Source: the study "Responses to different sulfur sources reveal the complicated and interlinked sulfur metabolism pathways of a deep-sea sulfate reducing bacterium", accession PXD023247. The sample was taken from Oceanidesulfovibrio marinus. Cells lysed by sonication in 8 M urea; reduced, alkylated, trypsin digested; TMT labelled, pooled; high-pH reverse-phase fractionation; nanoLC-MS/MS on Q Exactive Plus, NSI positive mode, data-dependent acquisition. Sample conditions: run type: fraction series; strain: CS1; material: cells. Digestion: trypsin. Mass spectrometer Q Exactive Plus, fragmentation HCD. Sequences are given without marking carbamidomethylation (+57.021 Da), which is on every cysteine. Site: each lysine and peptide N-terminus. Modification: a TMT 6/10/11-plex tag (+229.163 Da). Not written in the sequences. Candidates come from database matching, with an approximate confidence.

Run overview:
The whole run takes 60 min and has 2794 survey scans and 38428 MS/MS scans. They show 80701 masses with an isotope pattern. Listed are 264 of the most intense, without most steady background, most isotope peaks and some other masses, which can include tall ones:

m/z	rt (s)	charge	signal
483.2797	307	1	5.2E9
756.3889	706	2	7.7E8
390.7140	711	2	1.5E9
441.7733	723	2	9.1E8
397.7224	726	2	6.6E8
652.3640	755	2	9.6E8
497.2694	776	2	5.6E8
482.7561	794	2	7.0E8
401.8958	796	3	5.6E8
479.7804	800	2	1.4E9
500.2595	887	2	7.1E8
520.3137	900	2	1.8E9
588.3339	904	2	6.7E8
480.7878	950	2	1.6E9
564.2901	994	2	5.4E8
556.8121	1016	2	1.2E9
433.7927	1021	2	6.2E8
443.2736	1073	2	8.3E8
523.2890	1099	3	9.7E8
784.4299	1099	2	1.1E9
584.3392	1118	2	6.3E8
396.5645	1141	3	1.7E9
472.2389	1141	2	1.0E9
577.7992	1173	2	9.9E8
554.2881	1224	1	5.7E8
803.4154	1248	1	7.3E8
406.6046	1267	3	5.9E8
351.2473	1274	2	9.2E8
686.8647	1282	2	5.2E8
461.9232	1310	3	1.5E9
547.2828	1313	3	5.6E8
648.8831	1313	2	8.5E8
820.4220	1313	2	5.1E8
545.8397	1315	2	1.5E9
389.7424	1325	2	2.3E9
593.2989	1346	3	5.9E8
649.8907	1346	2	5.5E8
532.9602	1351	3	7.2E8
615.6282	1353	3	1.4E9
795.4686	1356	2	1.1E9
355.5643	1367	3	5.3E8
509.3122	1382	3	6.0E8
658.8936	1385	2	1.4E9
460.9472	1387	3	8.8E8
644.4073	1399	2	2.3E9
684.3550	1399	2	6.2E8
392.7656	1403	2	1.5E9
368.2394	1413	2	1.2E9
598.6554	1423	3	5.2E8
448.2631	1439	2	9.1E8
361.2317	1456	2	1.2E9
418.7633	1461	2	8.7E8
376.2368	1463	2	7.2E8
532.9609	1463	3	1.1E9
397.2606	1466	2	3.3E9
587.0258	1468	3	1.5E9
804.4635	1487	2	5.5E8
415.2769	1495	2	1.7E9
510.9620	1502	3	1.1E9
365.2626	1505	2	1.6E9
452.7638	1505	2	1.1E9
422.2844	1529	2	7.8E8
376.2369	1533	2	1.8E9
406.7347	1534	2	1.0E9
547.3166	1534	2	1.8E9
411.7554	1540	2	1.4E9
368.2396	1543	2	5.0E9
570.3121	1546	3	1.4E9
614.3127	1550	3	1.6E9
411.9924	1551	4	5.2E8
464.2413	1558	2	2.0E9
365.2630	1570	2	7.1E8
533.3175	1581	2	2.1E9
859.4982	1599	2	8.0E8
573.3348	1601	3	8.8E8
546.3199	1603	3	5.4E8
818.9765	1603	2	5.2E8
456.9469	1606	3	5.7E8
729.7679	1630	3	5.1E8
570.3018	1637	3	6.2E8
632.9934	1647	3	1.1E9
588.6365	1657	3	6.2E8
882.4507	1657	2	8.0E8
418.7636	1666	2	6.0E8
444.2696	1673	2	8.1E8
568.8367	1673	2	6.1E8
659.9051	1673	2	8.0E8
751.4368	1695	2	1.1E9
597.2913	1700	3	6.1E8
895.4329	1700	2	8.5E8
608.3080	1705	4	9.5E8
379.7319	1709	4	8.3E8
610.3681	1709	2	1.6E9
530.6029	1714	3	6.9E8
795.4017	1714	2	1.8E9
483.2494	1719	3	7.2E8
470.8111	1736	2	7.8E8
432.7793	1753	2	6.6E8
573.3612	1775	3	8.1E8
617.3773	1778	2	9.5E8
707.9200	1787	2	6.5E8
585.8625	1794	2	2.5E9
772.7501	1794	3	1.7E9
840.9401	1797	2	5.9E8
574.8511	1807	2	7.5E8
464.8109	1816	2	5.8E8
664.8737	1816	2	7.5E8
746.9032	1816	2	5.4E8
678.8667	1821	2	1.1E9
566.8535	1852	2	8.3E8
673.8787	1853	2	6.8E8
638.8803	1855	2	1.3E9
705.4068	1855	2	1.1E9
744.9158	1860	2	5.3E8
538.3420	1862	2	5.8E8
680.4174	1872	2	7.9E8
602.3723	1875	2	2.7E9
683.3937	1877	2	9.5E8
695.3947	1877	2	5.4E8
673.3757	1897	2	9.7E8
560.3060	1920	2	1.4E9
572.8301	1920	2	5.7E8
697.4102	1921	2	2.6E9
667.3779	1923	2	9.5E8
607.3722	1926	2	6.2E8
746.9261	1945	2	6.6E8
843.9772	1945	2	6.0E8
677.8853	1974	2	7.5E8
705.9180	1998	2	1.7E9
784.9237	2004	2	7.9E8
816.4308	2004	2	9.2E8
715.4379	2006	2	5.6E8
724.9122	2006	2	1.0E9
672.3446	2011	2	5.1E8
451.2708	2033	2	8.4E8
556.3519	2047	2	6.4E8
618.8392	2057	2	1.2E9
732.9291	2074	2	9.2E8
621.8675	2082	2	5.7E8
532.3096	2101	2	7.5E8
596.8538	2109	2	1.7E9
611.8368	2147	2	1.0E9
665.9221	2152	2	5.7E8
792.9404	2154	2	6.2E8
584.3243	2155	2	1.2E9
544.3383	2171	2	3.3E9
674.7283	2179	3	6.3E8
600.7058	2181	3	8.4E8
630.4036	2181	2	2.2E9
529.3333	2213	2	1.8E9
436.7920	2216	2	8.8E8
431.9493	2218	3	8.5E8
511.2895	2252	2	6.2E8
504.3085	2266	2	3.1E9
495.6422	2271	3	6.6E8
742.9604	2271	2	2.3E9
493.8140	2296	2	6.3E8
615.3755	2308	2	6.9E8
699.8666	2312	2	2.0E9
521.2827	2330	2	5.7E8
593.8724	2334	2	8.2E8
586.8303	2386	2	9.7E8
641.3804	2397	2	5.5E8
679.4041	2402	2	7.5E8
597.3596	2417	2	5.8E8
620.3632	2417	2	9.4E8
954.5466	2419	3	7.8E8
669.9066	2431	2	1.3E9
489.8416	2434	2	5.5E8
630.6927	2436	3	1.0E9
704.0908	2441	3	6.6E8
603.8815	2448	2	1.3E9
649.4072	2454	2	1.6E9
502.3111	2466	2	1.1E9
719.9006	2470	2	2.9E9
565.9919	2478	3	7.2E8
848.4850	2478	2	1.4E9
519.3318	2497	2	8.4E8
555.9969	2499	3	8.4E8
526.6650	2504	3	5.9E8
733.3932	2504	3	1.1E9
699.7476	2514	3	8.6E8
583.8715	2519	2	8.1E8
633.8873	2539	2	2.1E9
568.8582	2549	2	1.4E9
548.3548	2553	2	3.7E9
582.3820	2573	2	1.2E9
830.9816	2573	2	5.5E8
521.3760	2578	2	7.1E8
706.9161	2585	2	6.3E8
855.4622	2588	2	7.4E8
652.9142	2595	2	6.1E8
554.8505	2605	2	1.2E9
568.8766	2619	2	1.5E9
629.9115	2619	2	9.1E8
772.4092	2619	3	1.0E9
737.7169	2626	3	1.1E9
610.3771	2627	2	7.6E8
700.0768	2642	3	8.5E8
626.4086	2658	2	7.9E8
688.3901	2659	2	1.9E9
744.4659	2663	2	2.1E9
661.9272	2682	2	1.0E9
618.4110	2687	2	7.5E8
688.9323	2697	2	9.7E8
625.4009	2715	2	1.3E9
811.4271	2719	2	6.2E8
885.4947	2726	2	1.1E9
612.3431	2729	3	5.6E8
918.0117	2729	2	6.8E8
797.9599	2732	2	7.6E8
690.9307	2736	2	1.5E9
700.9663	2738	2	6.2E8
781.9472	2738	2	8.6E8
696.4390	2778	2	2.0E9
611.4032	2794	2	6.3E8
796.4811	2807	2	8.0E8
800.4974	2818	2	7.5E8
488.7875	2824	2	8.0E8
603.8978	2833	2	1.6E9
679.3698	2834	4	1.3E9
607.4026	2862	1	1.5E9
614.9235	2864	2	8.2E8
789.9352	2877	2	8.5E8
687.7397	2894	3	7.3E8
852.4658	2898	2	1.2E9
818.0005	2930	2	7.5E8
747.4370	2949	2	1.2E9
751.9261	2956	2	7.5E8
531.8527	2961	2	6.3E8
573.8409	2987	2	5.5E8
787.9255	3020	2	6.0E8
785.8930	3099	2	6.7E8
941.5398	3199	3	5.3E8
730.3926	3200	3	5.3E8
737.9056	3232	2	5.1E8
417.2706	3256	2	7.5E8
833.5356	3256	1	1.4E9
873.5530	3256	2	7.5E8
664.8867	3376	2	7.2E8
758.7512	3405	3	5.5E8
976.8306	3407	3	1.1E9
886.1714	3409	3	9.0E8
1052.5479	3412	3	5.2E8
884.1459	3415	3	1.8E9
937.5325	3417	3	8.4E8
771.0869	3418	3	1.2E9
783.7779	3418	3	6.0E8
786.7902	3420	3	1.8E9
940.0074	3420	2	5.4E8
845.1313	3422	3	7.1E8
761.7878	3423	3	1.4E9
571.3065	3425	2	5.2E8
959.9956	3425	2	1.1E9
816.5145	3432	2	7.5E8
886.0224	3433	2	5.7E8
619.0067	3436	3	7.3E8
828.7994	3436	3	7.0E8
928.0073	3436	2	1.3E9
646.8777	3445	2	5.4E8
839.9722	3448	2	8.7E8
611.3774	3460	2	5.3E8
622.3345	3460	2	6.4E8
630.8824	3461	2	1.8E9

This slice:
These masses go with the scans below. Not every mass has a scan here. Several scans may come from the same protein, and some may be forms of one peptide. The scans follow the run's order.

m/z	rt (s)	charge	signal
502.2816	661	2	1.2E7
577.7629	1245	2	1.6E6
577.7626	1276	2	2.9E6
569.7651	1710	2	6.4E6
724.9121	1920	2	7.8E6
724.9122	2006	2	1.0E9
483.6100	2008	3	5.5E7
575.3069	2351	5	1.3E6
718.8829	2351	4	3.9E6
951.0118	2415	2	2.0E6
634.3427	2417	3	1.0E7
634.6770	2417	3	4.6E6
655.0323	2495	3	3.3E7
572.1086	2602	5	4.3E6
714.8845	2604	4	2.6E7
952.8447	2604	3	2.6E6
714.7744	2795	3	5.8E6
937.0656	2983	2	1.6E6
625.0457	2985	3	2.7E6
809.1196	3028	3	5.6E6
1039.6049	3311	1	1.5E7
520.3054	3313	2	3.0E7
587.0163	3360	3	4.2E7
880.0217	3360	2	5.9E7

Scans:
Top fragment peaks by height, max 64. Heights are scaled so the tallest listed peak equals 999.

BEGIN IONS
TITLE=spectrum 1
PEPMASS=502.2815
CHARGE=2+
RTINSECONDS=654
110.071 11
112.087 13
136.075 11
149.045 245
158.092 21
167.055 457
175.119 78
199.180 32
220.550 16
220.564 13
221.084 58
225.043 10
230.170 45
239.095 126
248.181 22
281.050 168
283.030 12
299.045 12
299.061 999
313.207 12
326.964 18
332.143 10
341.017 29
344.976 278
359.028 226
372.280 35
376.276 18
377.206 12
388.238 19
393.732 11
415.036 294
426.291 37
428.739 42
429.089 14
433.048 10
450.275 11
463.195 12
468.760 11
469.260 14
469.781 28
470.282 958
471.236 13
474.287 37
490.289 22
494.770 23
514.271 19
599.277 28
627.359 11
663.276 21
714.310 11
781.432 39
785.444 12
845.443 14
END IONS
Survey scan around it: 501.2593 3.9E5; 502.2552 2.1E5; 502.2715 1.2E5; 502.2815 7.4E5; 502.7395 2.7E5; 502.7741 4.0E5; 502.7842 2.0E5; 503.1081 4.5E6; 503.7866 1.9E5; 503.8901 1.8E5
Ion assignments: none made
Potential peptides: no reliable match

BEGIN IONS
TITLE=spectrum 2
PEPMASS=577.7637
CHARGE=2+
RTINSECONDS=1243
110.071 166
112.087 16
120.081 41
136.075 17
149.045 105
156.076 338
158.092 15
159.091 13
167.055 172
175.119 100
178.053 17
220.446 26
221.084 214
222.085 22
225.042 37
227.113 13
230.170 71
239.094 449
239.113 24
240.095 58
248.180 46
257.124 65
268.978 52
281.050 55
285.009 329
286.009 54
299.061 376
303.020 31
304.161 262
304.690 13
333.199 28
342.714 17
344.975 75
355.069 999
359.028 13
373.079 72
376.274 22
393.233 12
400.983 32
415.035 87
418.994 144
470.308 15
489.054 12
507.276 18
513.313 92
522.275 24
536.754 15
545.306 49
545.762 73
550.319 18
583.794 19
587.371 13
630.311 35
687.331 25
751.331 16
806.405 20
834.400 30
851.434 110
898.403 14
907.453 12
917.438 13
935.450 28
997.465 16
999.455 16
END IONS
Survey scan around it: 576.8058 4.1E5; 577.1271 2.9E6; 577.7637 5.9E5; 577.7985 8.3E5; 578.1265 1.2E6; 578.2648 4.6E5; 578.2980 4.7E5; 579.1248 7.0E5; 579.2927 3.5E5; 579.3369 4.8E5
Ion assignments: 156.076 y1 +H, 257.124 y2 +T, 751.331 b5, 898.403 b6 +F, 999.455 b7 +T, 239.113 y2-H2O, 630.311 b4-CH4SO, 687.331 b5-CH4SO, 834.400 b6-CH4SO, 935.450 b7-CH4SO, 545.762 precursor-CH4SO++, 110.071 imm(H), 120.081 imm(F), 230.170 cleaved tag
Potential peptides:
1. M[+15.9949]MADGFTH, probability 15%
2. MM[+15.9949]ADGFTH, probability 15%
3. something unlisted, probability 70%

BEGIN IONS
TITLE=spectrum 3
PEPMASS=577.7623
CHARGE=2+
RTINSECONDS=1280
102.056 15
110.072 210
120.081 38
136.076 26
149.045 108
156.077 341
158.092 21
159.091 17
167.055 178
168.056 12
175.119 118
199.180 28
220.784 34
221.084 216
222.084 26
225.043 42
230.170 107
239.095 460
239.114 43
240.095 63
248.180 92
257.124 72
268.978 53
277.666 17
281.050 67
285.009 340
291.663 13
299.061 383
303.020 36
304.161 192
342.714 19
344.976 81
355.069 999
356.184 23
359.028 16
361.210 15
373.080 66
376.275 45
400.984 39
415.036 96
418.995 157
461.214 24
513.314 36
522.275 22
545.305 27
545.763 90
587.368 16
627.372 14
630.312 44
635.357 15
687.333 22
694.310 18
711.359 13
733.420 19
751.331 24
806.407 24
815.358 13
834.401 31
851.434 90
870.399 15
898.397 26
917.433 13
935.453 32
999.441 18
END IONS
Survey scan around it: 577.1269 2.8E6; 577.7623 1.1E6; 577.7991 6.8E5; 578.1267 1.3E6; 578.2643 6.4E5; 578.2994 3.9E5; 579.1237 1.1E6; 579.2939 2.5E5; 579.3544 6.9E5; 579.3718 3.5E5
Ion assignments: 156.077 y1 +H, 257.124 y2 +T, 461.214 y4 +GF, 361.210 b1 +M, 694.310 b4 +M[+15.9949]AD, 751.331 b5 +G, 898.397 b6 +F, 999.441 b7 +T, 239.114 y2-H2O, 630.312 b4-CH4SO, 687.333 b5-CH4SO, 834.401 b6-CH4SO, 935.453 b7-CH4SO, 870.399 a6, 545.763 precursor-CH4SO++, 110.072 imm(H), 120.081 imm(F), 230.170 cleaved tag
Potential peptides:
1. MM[+15.9949]ADGFTH, probability 65%
2. something unlisted, probability 35%

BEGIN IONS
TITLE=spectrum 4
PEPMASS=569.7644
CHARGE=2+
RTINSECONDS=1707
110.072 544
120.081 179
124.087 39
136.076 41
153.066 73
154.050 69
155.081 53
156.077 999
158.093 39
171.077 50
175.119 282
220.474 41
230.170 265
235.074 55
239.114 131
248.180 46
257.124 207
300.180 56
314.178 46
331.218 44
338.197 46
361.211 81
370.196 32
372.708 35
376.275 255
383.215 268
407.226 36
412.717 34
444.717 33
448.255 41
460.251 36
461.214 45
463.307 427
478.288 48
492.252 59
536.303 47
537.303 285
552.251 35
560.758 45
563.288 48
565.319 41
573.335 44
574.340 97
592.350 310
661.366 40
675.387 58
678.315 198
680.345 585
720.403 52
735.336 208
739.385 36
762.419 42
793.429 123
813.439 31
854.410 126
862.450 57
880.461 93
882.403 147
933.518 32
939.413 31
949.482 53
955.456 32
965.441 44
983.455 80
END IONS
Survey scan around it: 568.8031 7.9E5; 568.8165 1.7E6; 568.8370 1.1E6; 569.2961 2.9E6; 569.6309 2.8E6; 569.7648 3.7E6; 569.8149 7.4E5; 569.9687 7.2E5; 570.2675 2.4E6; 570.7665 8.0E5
Ion assignments: 156.077 y1 +H, 257.124 y2 +T, 461.214 y4 +GF, 361.211 b1 +M, 492.252 b2 +M, 563.288 b3 +A, 678.315 b4 +D, 735.336 b5 +G, 882.403 b6 +F, 983.455 b7 +T, 239.114 y2-H2O, 965.441 b7-H2O, 854.410 a6, 955.456 a7, 560.758 precursor-H2O++, 110.072 imm(H), 120.081 imm(F), 230.170 cleaved tag
Potential peptides:
1. MMADGFTH, probability 99%

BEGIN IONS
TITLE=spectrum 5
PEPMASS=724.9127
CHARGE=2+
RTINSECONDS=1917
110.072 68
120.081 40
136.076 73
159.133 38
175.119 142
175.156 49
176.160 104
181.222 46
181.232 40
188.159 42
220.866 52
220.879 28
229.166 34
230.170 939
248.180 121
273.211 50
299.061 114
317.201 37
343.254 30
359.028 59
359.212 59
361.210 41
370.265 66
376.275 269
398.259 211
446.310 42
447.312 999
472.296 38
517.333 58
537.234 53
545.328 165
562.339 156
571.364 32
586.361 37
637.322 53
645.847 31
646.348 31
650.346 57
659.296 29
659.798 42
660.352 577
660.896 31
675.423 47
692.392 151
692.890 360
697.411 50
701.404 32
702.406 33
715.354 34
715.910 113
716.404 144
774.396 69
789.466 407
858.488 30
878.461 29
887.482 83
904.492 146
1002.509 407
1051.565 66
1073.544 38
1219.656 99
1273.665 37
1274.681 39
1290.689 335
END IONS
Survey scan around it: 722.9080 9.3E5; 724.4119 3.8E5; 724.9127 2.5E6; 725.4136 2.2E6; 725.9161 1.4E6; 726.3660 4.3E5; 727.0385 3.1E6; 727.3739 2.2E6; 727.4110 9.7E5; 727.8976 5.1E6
Ion assignments: 376.275 y1 +K, 447.312 y2 +A, 562.339 y3 +D, 675.423 y4 +I, 789.466 y5 +N, 904.492 y6 +D, 1051.565 y7 +F, 398.259 b2 +PA, 545.328 b3 +F, 660.352 b4 +D, 774.396 b5 +N, 887.482 b6 +I, 1002.509 b7 +D, 1073.544 b8 +A, 370.265 a2, 517.333 a3, 715.910 precursor-H2O++, 716.404 precursor-NH3++, 120.081 imm(F), 230.170 cleaved tag
Potential peptides:
1. PAFDNIDAK, probability 99%

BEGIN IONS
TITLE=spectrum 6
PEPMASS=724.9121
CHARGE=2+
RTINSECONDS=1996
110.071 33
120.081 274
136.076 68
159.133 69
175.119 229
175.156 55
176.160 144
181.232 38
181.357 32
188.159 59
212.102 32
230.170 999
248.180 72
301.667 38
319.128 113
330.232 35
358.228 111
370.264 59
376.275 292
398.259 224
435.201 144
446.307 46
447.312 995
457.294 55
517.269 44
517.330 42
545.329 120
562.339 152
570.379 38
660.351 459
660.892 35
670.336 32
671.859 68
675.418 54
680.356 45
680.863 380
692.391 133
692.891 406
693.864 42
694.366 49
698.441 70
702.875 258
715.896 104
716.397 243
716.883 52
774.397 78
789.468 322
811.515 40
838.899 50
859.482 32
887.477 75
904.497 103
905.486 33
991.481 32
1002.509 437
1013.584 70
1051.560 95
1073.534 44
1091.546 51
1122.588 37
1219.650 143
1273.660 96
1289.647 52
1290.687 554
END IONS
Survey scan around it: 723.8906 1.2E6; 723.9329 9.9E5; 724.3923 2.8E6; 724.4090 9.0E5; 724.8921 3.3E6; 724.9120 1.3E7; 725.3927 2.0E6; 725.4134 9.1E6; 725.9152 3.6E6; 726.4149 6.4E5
Same precursor as scan 5. The peaks in common include that scan's b8, y1, y2, y3, y4, y5, y6 and y7.
Ion assignments: 376.275 y1 +K, 447.312 y2 +A, 562.339 y3 +D, 675.418 y4 +I, 789.468 y5 +N, 904.497 y6 +D, 1051.560 y7 +F, 1122.588 y8 +A, 398.259 b2 +PA, 545.329 b3 +F, 660.351 b4 +D, 774.397 b5 +N, 887.477 b6 +I, 1002.509 b7 +D, 1073.534 b8 +A, 370.264 a2, 517.330 a3, 859.482 a6, 715.896 precursor-H2O++, 716.397 precursor-NH3++, 120.081 imm(F), 230.170 cleaved tag
Potential peptides:
1. PAFDNIDAK, probability 99%

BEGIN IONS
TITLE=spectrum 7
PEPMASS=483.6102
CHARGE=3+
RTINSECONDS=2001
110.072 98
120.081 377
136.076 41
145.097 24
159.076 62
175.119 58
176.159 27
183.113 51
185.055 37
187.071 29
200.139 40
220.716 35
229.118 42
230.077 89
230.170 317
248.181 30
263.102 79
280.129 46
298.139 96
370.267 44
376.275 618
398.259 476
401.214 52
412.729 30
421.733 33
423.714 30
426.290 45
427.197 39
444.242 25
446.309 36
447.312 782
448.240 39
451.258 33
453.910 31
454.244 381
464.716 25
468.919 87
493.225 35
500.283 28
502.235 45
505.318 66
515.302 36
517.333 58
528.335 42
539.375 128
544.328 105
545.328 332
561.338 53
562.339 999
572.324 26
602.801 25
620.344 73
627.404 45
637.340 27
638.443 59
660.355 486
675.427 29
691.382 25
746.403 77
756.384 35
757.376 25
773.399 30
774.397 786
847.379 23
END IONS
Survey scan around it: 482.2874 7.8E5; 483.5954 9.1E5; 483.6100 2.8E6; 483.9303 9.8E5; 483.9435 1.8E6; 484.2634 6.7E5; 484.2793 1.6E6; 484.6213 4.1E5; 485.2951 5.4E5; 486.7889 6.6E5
The same neutral mass as scan 6, at another charge and at about the same time. The peaks in common include that scan's b2, b3, b4, b5, y1, y2, y3 and y4.
Ion assignments: 376.275 y1 +K, 447.312 y2 +A, 562.339 y3 +D, 675.427 y4 +I, 398.259 b2 +PA, 545.328 b3 +F, 660.355 b4 +D, 774.397 b5 +N, 544.328 y3-H2O, 756.384 b5-H2O, 757.376 b5-NH3, 370.267 a2, 517.333 a3, 746.403 a5, 159.076 internal DA-CO, 187.071 internal DA, 229.118 internal ID, 230.077 internal DN, 263.102 internal FD, 120.081 imm(F), 230.170 cleaved tag
Potential peptides:
1. PAFDNIDAK, probability 99%

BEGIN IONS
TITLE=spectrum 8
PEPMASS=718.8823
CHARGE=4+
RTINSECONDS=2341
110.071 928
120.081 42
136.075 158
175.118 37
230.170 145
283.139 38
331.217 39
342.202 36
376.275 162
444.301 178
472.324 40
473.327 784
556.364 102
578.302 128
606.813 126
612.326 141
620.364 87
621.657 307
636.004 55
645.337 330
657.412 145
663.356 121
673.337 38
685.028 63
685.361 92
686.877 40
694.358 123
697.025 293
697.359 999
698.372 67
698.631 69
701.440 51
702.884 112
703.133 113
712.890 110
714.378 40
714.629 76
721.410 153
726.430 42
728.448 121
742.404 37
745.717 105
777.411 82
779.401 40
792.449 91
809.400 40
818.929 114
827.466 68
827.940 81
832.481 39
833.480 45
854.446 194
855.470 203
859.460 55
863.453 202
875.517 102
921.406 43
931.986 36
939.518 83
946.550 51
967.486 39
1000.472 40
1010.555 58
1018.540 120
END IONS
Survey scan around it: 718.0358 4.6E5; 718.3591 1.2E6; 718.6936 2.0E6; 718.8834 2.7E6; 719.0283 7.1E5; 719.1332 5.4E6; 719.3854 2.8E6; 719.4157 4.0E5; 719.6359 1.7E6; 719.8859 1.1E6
Ion assignments: 376.275 y1 +K, 473.327 y2 +P, 620.364 y3 +M[+15.9949], 721.410 y4 +T, 792.449 y5 +A, 939.518 y6 +F, 1010.555 y7 +A, 859.460 y14++, 331.217 b1 +T, 444.301 b2 +I, 726.430 b5 +PGQ, 855.470 b6 +E, 1018.540 b7 +Y, 578.302 b8++ +H, 606.813 b9++ +G, 663.356 b10++ +L, 712.890 b11++ +V, 777.411 b12++ +E, 827.940 b13++ +T, 863.453 b14++ +A, 931.986 b15++ +H, 621.657 b15+++, 645.337 b16+++ +A, 694.358 b17+++ +F, 556.364 y3-CH4SO, 657.412 y4-CH4SO, 728.448 y5-CH4SO, 875.517 y6-CH4SO, 946.550 y7-CH4SO, 827.466 y14-CH4SO++, 818.929 b13-H2O++, 854.446 b14-H2O++, 702.884 precursor-CH4SO++++, 714.378 precursor-H2O++++, 714.629 precursor-NH3++++, 283.139 internal PGQ, 342.202 internal LVE, 110.071 imm(H), 120.081 imm(F), 136.075 imm(Y), 230.170 cleaved tag, 703.133 precursor-CH4SO++++ M+1
Potential peptides:
1. TIPGQEYHGLVETAHAFATM[+15.9949]PK, probability 99%

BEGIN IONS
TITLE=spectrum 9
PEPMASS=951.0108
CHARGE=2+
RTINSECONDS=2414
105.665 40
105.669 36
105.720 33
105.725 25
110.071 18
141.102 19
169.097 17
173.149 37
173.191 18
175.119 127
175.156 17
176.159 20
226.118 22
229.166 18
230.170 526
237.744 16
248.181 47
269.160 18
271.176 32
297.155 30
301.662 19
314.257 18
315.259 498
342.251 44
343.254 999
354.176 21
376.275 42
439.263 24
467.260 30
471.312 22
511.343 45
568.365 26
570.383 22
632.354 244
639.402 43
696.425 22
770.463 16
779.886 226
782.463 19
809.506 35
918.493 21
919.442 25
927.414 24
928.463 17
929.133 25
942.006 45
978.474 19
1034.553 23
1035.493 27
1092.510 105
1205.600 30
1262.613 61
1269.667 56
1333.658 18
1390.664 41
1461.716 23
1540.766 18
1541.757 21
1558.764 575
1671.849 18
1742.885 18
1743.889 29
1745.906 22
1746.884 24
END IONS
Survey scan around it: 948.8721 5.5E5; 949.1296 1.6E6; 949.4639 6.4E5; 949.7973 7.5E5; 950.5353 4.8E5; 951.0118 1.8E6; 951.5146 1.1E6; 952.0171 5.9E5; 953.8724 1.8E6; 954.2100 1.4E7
Ion assignments: 175.119 y1 +R, 632.354 y6, 978.474 y10, 1035.493 y11 +G, 1092.510 y12 +G, 1205.600 y13 +L, 1262.613 y14 +G, 1333.658 y15 +A, 1390.664 y16 +G, 1461.716 y17 +A, 1558.764 y18 +P, 779.886 y18++, 343.254 b1 +I, 511.343 b3 +PA, 568.365 b4 +G, 639.402 b5 +A, 696.425 b6 +G, 809.506 b7 +L, 1269.667 b13, 271.176 y2-NH3, 1540.766 y18-H2O, 1541.757 y18-NH3, 315.259 a1, 942.006 precursor-H2O++, 141.102 internal PA-CO, 169.097 internal PA, 226.118 internal PAG, 297.155 internal PAGA, 354.176 internal PAGAG, 467.260 internal PAGAGL, 230.170 cleaved tag
Potential peptides:
1. IPAGAGLGGGSSDAAAMLR, probability 99%

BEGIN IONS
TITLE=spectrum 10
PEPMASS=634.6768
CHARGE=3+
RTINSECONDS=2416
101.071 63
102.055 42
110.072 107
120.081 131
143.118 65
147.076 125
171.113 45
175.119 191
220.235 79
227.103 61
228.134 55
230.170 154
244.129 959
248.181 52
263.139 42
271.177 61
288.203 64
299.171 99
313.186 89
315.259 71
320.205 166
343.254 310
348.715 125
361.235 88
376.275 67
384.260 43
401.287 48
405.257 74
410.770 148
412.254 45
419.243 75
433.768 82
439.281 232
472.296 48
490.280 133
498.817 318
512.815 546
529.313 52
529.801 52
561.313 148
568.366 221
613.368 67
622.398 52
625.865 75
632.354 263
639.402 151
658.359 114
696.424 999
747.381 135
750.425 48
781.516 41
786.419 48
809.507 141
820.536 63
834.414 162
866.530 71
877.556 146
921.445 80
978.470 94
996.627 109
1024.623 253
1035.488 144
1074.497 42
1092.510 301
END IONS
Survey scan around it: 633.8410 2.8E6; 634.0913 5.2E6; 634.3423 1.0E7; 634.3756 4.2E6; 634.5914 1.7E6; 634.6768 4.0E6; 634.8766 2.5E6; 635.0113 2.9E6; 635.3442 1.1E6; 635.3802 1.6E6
Ion assignments: 175.119 y1 +R, 288.203 y2 +L, 419.243 y3 +M, 490.280 y4 +A, 561.313 y5 +A, 632.354 y6 +A, 747.381 y7 +D, 834.414 y8 +S, 921.445 y9 +S, 978.470 y10 +G, 1035.488 y11 +G, 1092.510 y12 +G, 343.254 b1 +I, 568.366 b4 +PAG, 639.402 b5 +A, 696.424 b6 +G, 809.507 b7 +L, 866.530 b8 +G, 271.177 y2-NH3, 1074.497 y12-H2O, 315.259 a1, 781.516 a7, 143.118 internal GL-CO, 171.113 internal GL, 228.134 internal GLG, 299.171 internal GAGL, 230.170 cleaved tag
Potential peptides:
1. IPAGAGLGGGSSDAAAMLR with an M+1 precursor, probability 99%

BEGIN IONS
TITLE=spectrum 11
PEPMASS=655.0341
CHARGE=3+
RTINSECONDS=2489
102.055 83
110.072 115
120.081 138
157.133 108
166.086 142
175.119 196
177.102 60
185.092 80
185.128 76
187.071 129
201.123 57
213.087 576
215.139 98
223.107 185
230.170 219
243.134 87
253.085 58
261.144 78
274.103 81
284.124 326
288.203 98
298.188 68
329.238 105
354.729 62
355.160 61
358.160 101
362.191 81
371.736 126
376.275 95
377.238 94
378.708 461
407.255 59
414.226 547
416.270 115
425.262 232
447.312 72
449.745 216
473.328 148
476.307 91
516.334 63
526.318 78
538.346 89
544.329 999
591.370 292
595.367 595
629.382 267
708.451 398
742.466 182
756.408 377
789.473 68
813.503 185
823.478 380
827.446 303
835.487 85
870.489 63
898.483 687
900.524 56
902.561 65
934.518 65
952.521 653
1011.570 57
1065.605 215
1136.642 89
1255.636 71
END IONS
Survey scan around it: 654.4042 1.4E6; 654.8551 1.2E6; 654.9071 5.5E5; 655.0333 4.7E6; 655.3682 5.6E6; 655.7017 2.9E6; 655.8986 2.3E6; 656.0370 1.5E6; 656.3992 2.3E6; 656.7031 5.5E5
Ion assignments: 175.119 y1 +R, 288.203 y2 +I, 425.262 y3 +H, 538.346 y4 +I, 595.367 y5 +G, 298.188 y5++, 708.451 y6 +I, 354.729 y6++, 823.478 y7 +D, 952.521 y8 +E, 1065.605 y9 +I, 1136.642 y10 +A, 329.238 b1 +V, 416.270 b2 +S, 544.329 b3 +Q, 756.408 b5 +PD, 827.446 b6 +A, 898.483 b7 +A, 1011.570 b8 +I, 1255.636 b10 +ED, 934.518 y8-H2O, 526.318 b3-H2O, 516.334 a3, 870.489 a7, 157.133 internal AI-CO, 185.092 internal PD-CO, 185.128 internal AI, 187.071 internal DA, 213.087 internal PD, 215.139 internal IE-CO, 243.134 internal IE, 284.124 internal PDA, 355.160 internal PDAA, 358.160 internal IED, 102.055 imm(E), 110.072 imm(H), 230.170 cleaved tag
Potential peptides:
1. VSQPDAAIEDIGIHIR, probability 99%

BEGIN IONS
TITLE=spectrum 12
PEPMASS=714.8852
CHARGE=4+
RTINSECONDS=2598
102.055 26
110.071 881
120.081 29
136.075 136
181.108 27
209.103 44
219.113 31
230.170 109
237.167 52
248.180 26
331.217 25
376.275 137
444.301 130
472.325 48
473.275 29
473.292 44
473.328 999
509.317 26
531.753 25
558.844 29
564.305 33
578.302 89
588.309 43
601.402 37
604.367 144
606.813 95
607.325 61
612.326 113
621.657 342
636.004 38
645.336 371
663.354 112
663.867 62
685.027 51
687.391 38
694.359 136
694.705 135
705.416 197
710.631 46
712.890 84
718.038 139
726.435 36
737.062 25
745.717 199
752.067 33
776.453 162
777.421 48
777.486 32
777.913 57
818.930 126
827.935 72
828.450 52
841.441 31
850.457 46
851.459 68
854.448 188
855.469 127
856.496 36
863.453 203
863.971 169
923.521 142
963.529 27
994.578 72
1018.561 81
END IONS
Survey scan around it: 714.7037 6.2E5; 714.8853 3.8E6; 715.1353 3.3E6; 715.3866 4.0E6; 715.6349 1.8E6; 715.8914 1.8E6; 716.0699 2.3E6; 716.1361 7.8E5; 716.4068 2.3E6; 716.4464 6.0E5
Compared with scan 8, this peptide measures about 15.99 Da lighter. The peaks in common include scan 8's b11++, b13++, b14++, b15+++, b16+++, b17+++, y1 and y2. Shifted by that mass, divided by the ion's charge: scan 8's y3 to 604.367, y4 to 705.416, y5 to 776.453, y6 to 923.521, y14++ to 851.459.
Ion assignments: 376.275 y1 +K, 473.328 y2 +P, 237.167 y2++, 604.367 y3 +M, 705.416 y4 +T, 776.453 y5 +A, 923.521 y6 +F, 851.459 y14++, 331.217 b1 +T, 444.301 b2 +I, 726.435 b5 +PGQ, 855.469 b6 +E, 578.302 b8++ +YH, 606.813 b9++ +G, 663.354 b10++ +L, 712.890 b11++ +V, 827.935 b13++ +ET, 863.453 b14++ +A, 621.657 b15+++ +H, 645.336 b16+++ +A, 694.359 b17+++ +F, 718.038 b18+++ +A, 818.930 b13-H2O++, 854.448 b14-H2O++, 710.631 precursor-NH3++++, 181.108 internal AH-CO, 209.103 internal AH, 219.113 internal AF, 102.055 imm(E), 110.071 imm(H), 120.081 imm(F), 136.075 imm(Y), 230.170 cleaved tag
Potential peptides:
1. TIPGQEYHGLVETAHAFATMPK, probability 99%

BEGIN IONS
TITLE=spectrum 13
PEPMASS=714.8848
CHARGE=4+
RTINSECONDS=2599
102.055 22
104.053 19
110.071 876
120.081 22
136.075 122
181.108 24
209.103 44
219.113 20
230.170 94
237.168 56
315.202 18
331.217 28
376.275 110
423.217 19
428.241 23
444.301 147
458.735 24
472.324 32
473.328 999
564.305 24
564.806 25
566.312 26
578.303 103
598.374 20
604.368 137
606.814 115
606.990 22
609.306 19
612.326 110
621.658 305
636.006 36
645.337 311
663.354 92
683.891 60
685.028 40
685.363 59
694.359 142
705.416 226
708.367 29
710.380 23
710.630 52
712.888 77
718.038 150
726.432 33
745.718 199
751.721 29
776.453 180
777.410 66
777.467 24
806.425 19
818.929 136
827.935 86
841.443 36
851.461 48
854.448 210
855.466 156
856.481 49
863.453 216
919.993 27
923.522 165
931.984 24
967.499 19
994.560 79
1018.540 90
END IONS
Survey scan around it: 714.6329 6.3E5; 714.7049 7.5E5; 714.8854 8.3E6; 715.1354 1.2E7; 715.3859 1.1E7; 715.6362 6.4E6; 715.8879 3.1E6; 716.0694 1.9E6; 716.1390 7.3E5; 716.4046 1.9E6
Same precursor as scan 12 and at about the same time. Recurring here: scan 12's y1, y2, y2++, y3, y4, y5, y6 and y14++.
Ion assignments: 376.275 y1 +K, 473.328 y2 +P, 237.168 y2++, 604.368 y3 +M, 705.416 y4 +T, 776.453 y5 +A, 923.522 y6 +F, 994.560 y7 +A, 566.312 y8++ +H, 851.461 y14++, 919.993 y15++ +H, 331.217 b1 +T, 444.301 b2 +I, 598.374 b4 +PG, 726.432 b5 +Q, 1018.540 b7 +EY, 578.303 b8++ +H, 606.814 b9++ +G, 663.354 b10++ +L, 712.888 b11++ +V, 777.410 b12++ +E, 827.935 b13++ +T, 863.453 b14++ +A, 931.984 b15++ +H, 621.658 b15+++, 967.499 b16++ +A, 645.337 b16+++, 694.359 b17+++ +F, 718.038 b18+++ +A, 751.721 b19+++ +T, 708.367 y11-NH3++, 818.929 b13-H2O++, 854.448 b14-H2O++, 710.380 precursor-H2O++++, 710.630 precursor-NH3++++, 181.108 internal AH-CO, 209.103 internal AH, 219.113 internal AF, 102.055 imm(E), 104.053 imm(M), 110.071 imm(H), 120.081 imm(F), 136.075 imm(Y), 230.170 cleaved tag
Potential peptides:
1. TIPGQEYHGLVETAHAFATMPK, probability 99%

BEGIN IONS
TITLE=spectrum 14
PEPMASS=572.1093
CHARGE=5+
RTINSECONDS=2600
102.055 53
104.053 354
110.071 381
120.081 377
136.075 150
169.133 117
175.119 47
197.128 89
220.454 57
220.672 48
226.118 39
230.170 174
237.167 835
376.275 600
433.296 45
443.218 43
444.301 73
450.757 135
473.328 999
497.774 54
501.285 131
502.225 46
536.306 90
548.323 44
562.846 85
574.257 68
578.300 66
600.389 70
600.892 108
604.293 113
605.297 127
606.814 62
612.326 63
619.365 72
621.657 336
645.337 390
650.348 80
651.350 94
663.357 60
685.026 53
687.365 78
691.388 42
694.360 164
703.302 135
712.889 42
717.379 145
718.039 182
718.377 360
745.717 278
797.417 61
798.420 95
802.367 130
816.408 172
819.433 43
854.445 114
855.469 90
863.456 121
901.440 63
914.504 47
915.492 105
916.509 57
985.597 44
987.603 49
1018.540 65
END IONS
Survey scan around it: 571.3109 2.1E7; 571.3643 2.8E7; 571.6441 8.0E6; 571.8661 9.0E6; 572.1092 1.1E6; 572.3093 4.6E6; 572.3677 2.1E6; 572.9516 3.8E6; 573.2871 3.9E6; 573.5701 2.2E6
Same neutral mass as scan 13, at another charge and at about the same time. Recurring here: that scan's b14++, b15+++, b16+++, b17+++, b18+++, y1, y2 and y2++.
Ion assignments: 376.275 y1 +K, 473.328 y2 +P, 237.167 y2++, 444.301 b2 +TI, 855.469 b6, 1018.540 b7 +Y, 578.300 b8++ +H, 606.814 b9++ +G, 663.357 b10++ +L, 712.889 b11++ +V, 863.456 b14++ +ETA, 621.657 b15+++ +H, 645.337 b16+++ +A, 694.360 b17+++ +F, 718.039 b18+++ +A, 854.445 b14-H2O++, 102.055 imm(E), 104.053 imm(M), 110.071 imm(H), 120.081 imm(F), 136.075 imm(Y), 230.170 cleaved tag, 718.377 b18+++ M+1
Potential peptides:
1. TIPGQEYHGLVETAHAFATMPK, probability 99%

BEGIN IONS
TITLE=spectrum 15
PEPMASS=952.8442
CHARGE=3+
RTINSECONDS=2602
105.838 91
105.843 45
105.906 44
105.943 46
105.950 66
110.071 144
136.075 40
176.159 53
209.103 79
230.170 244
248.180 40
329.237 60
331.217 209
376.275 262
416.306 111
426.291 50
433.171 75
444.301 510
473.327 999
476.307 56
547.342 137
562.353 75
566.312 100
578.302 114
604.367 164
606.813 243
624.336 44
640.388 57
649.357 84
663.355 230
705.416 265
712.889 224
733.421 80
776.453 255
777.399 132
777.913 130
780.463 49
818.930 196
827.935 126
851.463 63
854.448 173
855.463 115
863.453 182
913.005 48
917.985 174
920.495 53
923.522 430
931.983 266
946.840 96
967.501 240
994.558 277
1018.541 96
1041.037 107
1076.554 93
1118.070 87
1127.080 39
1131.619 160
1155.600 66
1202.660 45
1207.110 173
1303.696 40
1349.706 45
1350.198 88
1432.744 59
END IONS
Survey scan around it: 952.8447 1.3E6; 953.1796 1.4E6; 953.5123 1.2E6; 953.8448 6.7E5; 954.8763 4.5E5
Same neutral mass as scan 14, at another charge and at about the same time. Recurring here: that scan's b7, b8++, b9++, b10++, b11++, b14++, y1 and y2.
Ion assignments: 376.275 y1 +K, 473.327 y2 +P, 604.367 y3 +M, 705.416 y4 +T, 776.453 y5 +A, 923.522 y6 +F, 994.558 y7 +A, 1131.619 y8 +H, 566.312 y8++, 1202.660 y9 +A, 1303.696 y10 +T, 1432.744 y11 +E, 851.463 y14++ +GLV, 1207.110 y20++, 331.217 b1 +T, 444.301 b2 +I, 1018.541 b7, 1155.600 b8 +H, 578.302 b8++, 606.813 b9++ +G, 663.355 b10++ +L, 712.889 b11++ +V, 827.935 b13++ +ET, 863.453 b14++ +A, 931.983 b15++ +H, 967.501 b16++ +A, 1041.037 b17++ +F, 1076.554 b18++ +A, 1127.080 b19++ +T, 426.291 b2-H2O, 818.930 b13-H2O++, 854.448 b14-H2O++, 1118.070 b19-H2O++, 416.306 a2, 946.840 precursor-H2O+++, 209.103 internal AH, 110.071 imm(H), 136.075 imm(Y), 230.170 cleaved tag
Potential peptides:
1. TIPGQEYHGLVETAHAFATMPK, probability 99%

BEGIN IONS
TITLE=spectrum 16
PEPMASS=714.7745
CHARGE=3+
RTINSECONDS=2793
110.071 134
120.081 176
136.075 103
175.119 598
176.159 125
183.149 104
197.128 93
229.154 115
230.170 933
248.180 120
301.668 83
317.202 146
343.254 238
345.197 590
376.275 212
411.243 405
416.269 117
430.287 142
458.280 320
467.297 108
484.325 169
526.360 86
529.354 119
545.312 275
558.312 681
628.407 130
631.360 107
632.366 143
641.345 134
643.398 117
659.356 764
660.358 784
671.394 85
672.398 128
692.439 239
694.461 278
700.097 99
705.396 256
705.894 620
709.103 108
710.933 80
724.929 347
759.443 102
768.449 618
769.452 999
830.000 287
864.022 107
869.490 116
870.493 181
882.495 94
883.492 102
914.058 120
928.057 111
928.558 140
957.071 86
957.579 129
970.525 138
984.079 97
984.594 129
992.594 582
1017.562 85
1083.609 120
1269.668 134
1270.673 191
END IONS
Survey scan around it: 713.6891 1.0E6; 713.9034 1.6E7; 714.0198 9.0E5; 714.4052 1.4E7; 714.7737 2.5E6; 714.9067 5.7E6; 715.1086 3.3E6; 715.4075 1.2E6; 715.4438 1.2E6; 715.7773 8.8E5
Ion assignments: 175.119 y1 +R, 484.325 y4 +PVL, 694.461 y6 +PI, 526.360 y7++ +K, 628.407 y9++ +GF, 692.439 y10++ +Q, 864.022 y13++ +LTE, 317.202 b1 +S, 416.269 b2 +V, 529.354 b3 +L, 759.443 b5 +TE, 724.929 b9++, 830.000 b11++ +PI, 928.057 b13++ +PV, 984.594 b14++ +L, 467.297 y4-NH3, 869.490 b6-H2O, 709.103 precursor-NH3+++, 120.081 imm(F), 230.170 cleaved tag, 928.558 b13++ M+1
Potential peptides:
1. SVLTEQGFKPIPVLR, probability 99%

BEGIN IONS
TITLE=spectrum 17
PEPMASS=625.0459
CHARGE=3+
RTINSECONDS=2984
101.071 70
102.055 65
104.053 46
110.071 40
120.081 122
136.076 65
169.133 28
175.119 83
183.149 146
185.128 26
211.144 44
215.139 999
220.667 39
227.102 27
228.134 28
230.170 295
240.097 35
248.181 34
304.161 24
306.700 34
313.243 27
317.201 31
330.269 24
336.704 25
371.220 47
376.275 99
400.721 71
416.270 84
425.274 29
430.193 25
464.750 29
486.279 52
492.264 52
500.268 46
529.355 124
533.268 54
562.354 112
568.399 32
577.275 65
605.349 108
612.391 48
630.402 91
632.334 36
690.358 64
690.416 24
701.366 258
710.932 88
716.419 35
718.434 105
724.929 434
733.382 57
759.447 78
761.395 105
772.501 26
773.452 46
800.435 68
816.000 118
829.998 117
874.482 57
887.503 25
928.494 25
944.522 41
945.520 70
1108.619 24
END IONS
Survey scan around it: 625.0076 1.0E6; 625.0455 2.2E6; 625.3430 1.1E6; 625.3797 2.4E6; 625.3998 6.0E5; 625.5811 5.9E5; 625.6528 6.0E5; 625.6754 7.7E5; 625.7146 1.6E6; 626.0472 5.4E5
Against scan 16, this peptide measures about 269.19 Da lighter. Recurring here: that scan's b1, b2, b3, b5, b9++ and b11++. Moved by the same mass: that scan's y4 to 215.139 (y2 here), y6 to 425.274 (y4 here).
Ion assignments: 215.139 y2 +PV, 425.274 y4 +PI, 317.201 b1 +S, 416.270 b2 +V, 529.355 b3 +L, 630.402 b4 +T, 759.447 b5 +E, 887.503 b6 +Q, 944.522 b7 +G, 724.929 b9++ +FK, 773.452 b10++ +P, 829.998 b11++ +I, 612.391 b4-H2O, 716.419 b9-NH3++, 183.149 internal PI-CO, 211.144 internal PI, 562.354 internal GFK, 568.399 internal KPI, 690.416 internal QGFK, 101.071 imm(Q), 102.055 imm(E), 120.081 imm(F), 230.170 cleaved tag
Potential peptides:
1. SVLTEQGFKPIPV, probability 99%

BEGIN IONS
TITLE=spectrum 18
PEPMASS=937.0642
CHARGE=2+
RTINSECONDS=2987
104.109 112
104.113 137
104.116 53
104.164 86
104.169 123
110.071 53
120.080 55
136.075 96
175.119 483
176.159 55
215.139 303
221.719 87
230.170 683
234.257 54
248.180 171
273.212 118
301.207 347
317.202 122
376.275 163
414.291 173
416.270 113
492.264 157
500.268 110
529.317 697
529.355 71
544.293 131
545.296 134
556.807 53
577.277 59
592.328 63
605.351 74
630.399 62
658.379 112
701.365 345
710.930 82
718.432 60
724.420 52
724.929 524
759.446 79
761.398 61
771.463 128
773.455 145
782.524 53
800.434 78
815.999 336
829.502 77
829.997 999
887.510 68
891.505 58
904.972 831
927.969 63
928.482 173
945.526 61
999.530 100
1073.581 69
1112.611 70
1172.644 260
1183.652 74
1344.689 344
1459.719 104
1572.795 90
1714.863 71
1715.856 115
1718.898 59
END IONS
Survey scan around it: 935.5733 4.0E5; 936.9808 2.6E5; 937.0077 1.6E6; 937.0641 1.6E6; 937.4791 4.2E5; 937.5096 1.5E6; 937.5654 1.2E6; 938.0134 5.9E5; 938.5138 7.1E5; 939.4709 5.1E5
The same neutral mass as scan 17, in a different charge state and at about the same time. Shared peaks include scan 17's b3, b4, b5, b6, b9++, b10++, b11++ and y2.
Ion assignments: 215.139 y2 +PV, 317.202 b1 +S, 416.270 b2 +V, 529.355 b3 +L, 630.399 b4 +T, 759.446 b5 +E, 887.510 b6 +Q, 724.929 b9++ +GFK, 773.455 b10++ +P, 829.997 b11++ +I, 1073.581 b8-H2O, 120.080 imm(F), 230.170 cleaved tag
Potential peptides:
1. SVLTEQGFKPIPV, probability 99%

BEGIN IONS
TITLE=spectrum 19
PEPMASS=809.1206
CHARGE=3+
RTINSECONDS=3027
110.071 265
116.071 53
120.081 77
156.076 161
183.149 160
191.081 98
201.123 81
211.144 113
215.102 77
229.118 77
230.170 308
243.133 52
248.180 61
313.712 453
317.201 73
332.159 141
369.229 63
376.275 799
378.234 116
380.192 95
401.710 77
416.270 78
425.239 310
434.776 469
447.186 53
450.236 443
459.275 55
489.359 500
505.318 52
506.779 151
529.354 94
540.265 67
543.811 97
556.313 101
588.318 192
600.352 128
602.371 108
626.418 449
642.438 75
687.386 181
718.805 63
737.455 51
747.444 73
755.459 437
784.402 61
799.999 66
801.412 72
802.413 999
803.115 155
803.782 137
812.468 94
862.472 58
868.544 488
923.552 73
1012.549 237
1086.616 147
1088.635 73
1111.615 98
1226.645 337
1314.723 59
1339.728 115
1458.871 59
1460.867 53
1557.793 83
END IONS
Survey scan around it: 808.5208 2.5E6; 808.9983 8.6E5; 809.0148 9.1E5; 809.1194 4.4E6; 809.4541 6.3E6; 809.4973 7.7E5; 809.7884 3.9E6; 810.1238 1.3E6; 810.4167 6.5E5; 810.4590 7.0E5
Ion assignments: 376.275 y1 +K, 489.359 y2 +L, 626.418 y3 +H, 313.712 y3++, 755.459 y4 +E, 378.234 y4++, 868.544 y5 +I, 434.776 y5++, 1086.616 y6 +W[+31.9898], 543.811 y6++, 600.352 y7++ +I, 1314.723 y8 +D, 812.468 y11++ +PIV, 459.275 b3 +GTA, 588.318 b4 +E, 687.386 b5 +V, 802.413 b6 +D, 1012.549 b8 +PI, 1111.615 b9 +V, 1226.645 b10 +D, 1339.728 b11 +I, 1557.793 b12 +W[+31.9898], 737.455 y4-H2O, 369.229 y4-H2O++, 784.402 b6-H2O, 803.115 precursor-H2O+++, 183.149 internal PI-CO, 201.123 internal EV-CO, 211.144 internal PI, 215.102 internal VD, 229.118 internal EV, 243.133 internal IE, 332.159 internal IW[+31.9898], 380.192 internal IEH, 425.239 internal VDPI, 447.186 internal DIW[+31.9898], 110.071 imm(H), 230.170 cleaved tag
Potential peptides:
1. GTAEVDPIVDIW[+31.9898]IEHLK, probability 90%

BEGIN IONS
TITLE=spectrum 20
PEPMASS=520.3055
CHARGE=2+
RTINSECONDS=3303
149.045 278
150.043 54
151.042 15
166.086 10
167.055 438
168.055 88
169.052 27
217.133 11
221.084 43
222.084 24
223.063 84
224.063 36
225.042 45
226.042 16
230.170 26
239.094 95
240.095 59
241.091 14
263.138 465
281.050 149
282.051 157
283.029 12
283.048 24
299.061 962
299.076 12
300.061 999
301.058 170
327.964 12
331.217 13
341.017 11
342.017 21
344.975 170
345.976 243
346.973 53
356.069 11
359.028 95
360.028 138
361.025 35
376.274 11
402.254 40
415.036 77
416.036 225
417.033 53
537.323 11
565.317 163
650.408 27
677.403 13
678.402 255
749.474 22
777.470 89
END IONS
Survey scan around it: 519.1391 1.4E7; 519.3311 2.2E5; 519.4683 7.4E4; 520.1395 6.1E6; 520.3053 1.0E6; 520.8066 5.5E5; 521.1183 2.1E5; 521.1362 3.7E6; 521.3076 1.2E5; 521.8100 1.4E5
Ion assignments: 166.086 y1 +F, 263.138 y2 +P, 331.217 b1 +T, 402.254 b2 +A, 565.317 b3 +Y, 678.402 b4 +L, 777.470 b5 +V, 537.323 a3, 650.408 a4, 749.474 a5, 230.170 cleaved tag
Potential peptides:
1. TAYLVPF, probability 98%

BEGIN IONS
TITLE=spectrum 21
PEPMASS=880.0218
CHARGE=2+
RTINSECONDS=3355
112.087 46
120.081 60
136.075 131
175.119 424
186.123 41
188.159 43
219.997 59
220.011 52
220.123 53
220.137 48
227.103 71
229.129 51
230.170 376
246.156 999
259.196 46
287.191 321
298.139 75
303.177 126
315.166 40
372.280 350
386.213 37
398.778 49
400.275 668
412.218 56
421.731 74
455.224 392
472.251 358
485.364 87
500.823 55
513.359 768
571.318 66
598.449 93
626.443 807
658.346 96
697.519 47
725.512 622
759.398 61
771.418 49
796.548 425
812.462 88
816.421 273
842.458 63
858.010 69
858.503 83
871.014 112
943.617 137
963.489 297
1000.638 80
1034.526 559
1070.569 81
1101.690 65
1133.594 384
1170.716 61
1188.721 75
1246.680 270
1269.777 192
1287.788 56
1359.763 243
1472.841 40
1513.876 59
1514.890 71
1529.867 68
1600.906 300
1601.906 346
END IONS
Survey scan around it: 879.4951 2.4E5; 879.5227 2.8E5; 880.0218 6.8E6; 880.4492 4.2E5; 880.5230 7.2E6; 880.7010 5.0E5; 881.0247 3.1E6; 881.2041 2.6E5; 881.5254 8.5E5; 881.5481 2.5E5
Ion assignments: 175.119 y1 +R, 246.156 y2 +A, 472.251 y4 +PE, 571.318 y5 +V, 658.346 y6 +S, 759.398 y7 +T, 816.421 y8 +G, 963.489 y9 +F, 1034.526 y10 +A, 1133.594 y11 +V, 1246.680 y12 +L, 1359.763 y13 +L, 1472.841 y14 +I, 287.191 b1 +G, 400.275 b2 +I, 513.359 b3 +L, 626.443 b4 +L, 725.512 b5 +V, 796.548 b6 +A, 943.617 b7 +F, 1000.638 b8 +G, 1101.690 b9 +T, 1188.721 b10 +S, 1287.788 b11 +V, 1513.876 b13 +PE, 229.129 y2-NH3, 455.224 y4-NH3, 1170.716 b10-H2O, 1269.777 b11-H2O, 259.196 a1, 372.280 a2, 485.364 a3, 598.449 a4, 697.519 a5, 871.014 precursor-H2O++, 227.103 internal PE, 298.139 internal PEA, 112.087 imm(R-NH3), 120.081 imm(F), 230.170 cleaved tag, 1514.890 b13 M+1
Potential peptides:
1. GILLVAFGTSVPEAR, probability 99%

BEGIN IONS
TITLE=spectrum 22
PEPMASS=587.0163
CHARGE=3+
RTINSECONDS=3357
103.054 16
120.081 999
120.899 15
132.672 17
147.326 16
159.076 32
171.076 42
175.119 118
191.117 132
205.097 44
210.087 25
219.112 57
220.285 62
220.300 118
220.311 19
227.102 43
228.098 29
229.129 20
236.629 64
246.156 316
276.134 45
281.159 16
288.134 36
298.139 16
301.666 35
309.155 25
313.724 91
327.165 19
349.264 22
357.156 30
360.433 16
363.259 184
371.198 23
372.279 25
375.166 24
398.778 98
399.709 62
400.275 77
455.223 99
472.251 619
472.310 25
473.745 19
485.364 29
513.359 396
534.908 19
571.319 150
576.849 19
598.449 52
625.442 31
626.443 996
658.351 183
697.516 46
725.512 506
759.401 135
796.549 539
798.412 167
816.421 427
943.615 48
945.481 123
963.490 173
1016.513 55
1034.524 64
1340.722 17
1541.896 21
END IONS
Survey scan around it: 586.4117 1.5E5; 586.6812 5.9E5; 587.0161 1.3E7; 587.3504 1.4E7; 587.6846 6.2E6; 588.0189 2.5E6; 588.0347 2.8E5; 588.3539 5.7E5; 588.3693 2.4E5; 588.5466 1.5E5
The same neutral mass as scan 21, at another charge and at about the same time. Shared peaks include scan 21's y2, y4, y5, y6, y7, y8, y9 and y10.
Ion assignments: 175.119 y1 +R, 246.156 y2 +A, 472.251 y4 +PE, 236.629 y4++, 571.319 y5 +V, 658.351 y6 +S, 759.401 y7 +T, 816.421 y8 +G, 963.490 y9 +F, 1034.524 y10 +A, 400.275 b2 +GI, 513.359 b3 +L, 626.443 b4 +L, 725.512 b5 +V, 796.549 b6 +A, 943.615 b7 +F, 229.129 y2-NH3, 455.223 y4-NH3, 371.198 y7-H2O++, 798.412 y8-H2O, 399.709 y8-H2O++, 945.481 y9-H2O, 1016.513 y10-H2O, 372.279 a2, 485.364 a3, 598.449 a4, 697.516 a5, 159.076 internal GT, 191.117 internal AF-CO, 205.097 internal FG, 219.112 internal AF, 227.102 internal PE, 276.134 internal AFG, 298.139 internal PEA, 120.081 imm(F)
Potential peptides:
1. GILLVAFGTSVPEAR, probability 99%

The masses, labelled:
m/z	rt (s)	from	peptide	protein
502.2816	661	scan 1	unknown	-
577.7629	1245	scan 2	M[+15.9949]MADGFTH (only a guess)	Sirohydrochlorin cobaltochelatase (A0ABX6NDZ4), if the peptide is right
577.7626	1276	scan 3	MM[+15.9949]ADGFTH (uncertain)	Sirohydrochlorin cobaltochelatase (A0ABX6NDZ4), if the peptide is right
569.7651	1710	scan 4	MMADGFTH	Sirohydrochlorin cobaltochelatase (A0ABX6NDZ4)
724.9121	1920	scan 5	PAFDNIDAK	Sirohydrochlorin cobaltochelatase (A0ABX6NDZ4)
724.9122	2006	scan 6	PAFDNIDAK	Sirohydrochlorin cobaltochelatase (A0ABX6NDZ4)
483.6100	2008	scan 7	PAFDNIDAK	Sirohydrochlorin cobaltochelatase (A0ABX6NDZ4)
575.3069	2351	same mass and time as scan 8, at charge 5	TIPGQEYHGLVETAHAFATM[+15.9949]PK	Sirohydrochlorin cobaltochelatase (A0ABX6NDZ4)
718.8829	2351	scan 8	TIPGQEYHGLVETAHAFATM[+15.9949]PK	Sirohydrochlorin cobaltochelatase (A0ABX6NDZ4)
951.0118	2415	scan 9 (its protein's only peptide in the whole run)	IPAGAGLGGGSSDAAAMLR	ispE (rests on one peptide)
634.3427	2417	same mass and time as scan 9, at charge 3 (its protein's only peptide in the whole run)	IPAGAGLGGGSSDAAAMLR	ispE (rests on one peptide)
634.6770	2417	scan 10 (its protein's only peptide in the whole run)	IPAGAGLGGGSSDAAAMLR with an M+1 precursor	ispE (rests on one peptide)
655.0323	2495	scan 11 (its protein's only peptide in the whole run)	VSQPDAAIEDIGIHIR	ABC transporter substrate-binding protein (A0ABX6NI63) (rests on one peptide)
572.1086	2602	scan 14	TIPGQEYHGLVETAHAFATMPK	Sirohydrochlorin cobaltochelatase (A0ABX6NDZ4)
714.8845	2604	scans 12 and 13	TIPGQEYHGLVETAHAFATMPK	Sirohydrochlorin cobaltochelatase (A0ABX6NDZ4)
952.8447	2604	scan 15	TIPGQEYHGLVETAHAFATMPK	Sirohydrochlorin cobaltochelatase (A0ABX6NDZ4)
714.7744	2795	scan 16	SVLTEQGFKPIPVLR	Sirohydrochlorin cobaltochelatase (A0ABX6NDZ4)
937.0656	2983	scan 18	SVLTEQGFKPIPV	Sirohydrochlorin cobaltochelatase (A0ABX6NDZ4)
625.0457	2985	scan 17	SVLTEQGFKPIPV	Sirohydrochlorin cobaltochelatase (A0ABX6NDZ4)
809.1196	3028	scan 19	GTAEVDPIVDIW[+31.9898]IEHLK	Sirohydrochlorin cobaltochelatase (A0ABX6NDZ4)
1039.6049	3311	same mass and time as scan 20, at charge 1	TAYLVPF	Sirohydrochlorin cobaltochelatase (A0ABX6NDZ4)
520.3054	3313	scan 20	TAYLVPF	Sirohydrochlorin cobaltochelatase (A0ABX6NDZ4)
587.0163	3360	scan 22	GILLVAFGTSVPEAR	Sirohydrochlorin cobaltochelatase (A0ABX6NDZ4)
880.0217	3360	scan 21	GILLVAFGTSVPEAR	Sirohydrochlorin cobaltochelatase (A0ABX6NDZ4)

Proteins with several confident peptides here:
- Scans 4, 5, 6, 7, 8, 12, 13, 14, 15, 16, 17, 18, 19, 20, 21 and 22: 8 peptides of Sirohydrochlorin cobaltochelatase (E8L03_07730, A0ABX6NDZ4). These scans cover residues 46-69, 110-117, 125-146, 239-245 and 267-298 of its 305 residues. Scans 2 and 3 may belong here too.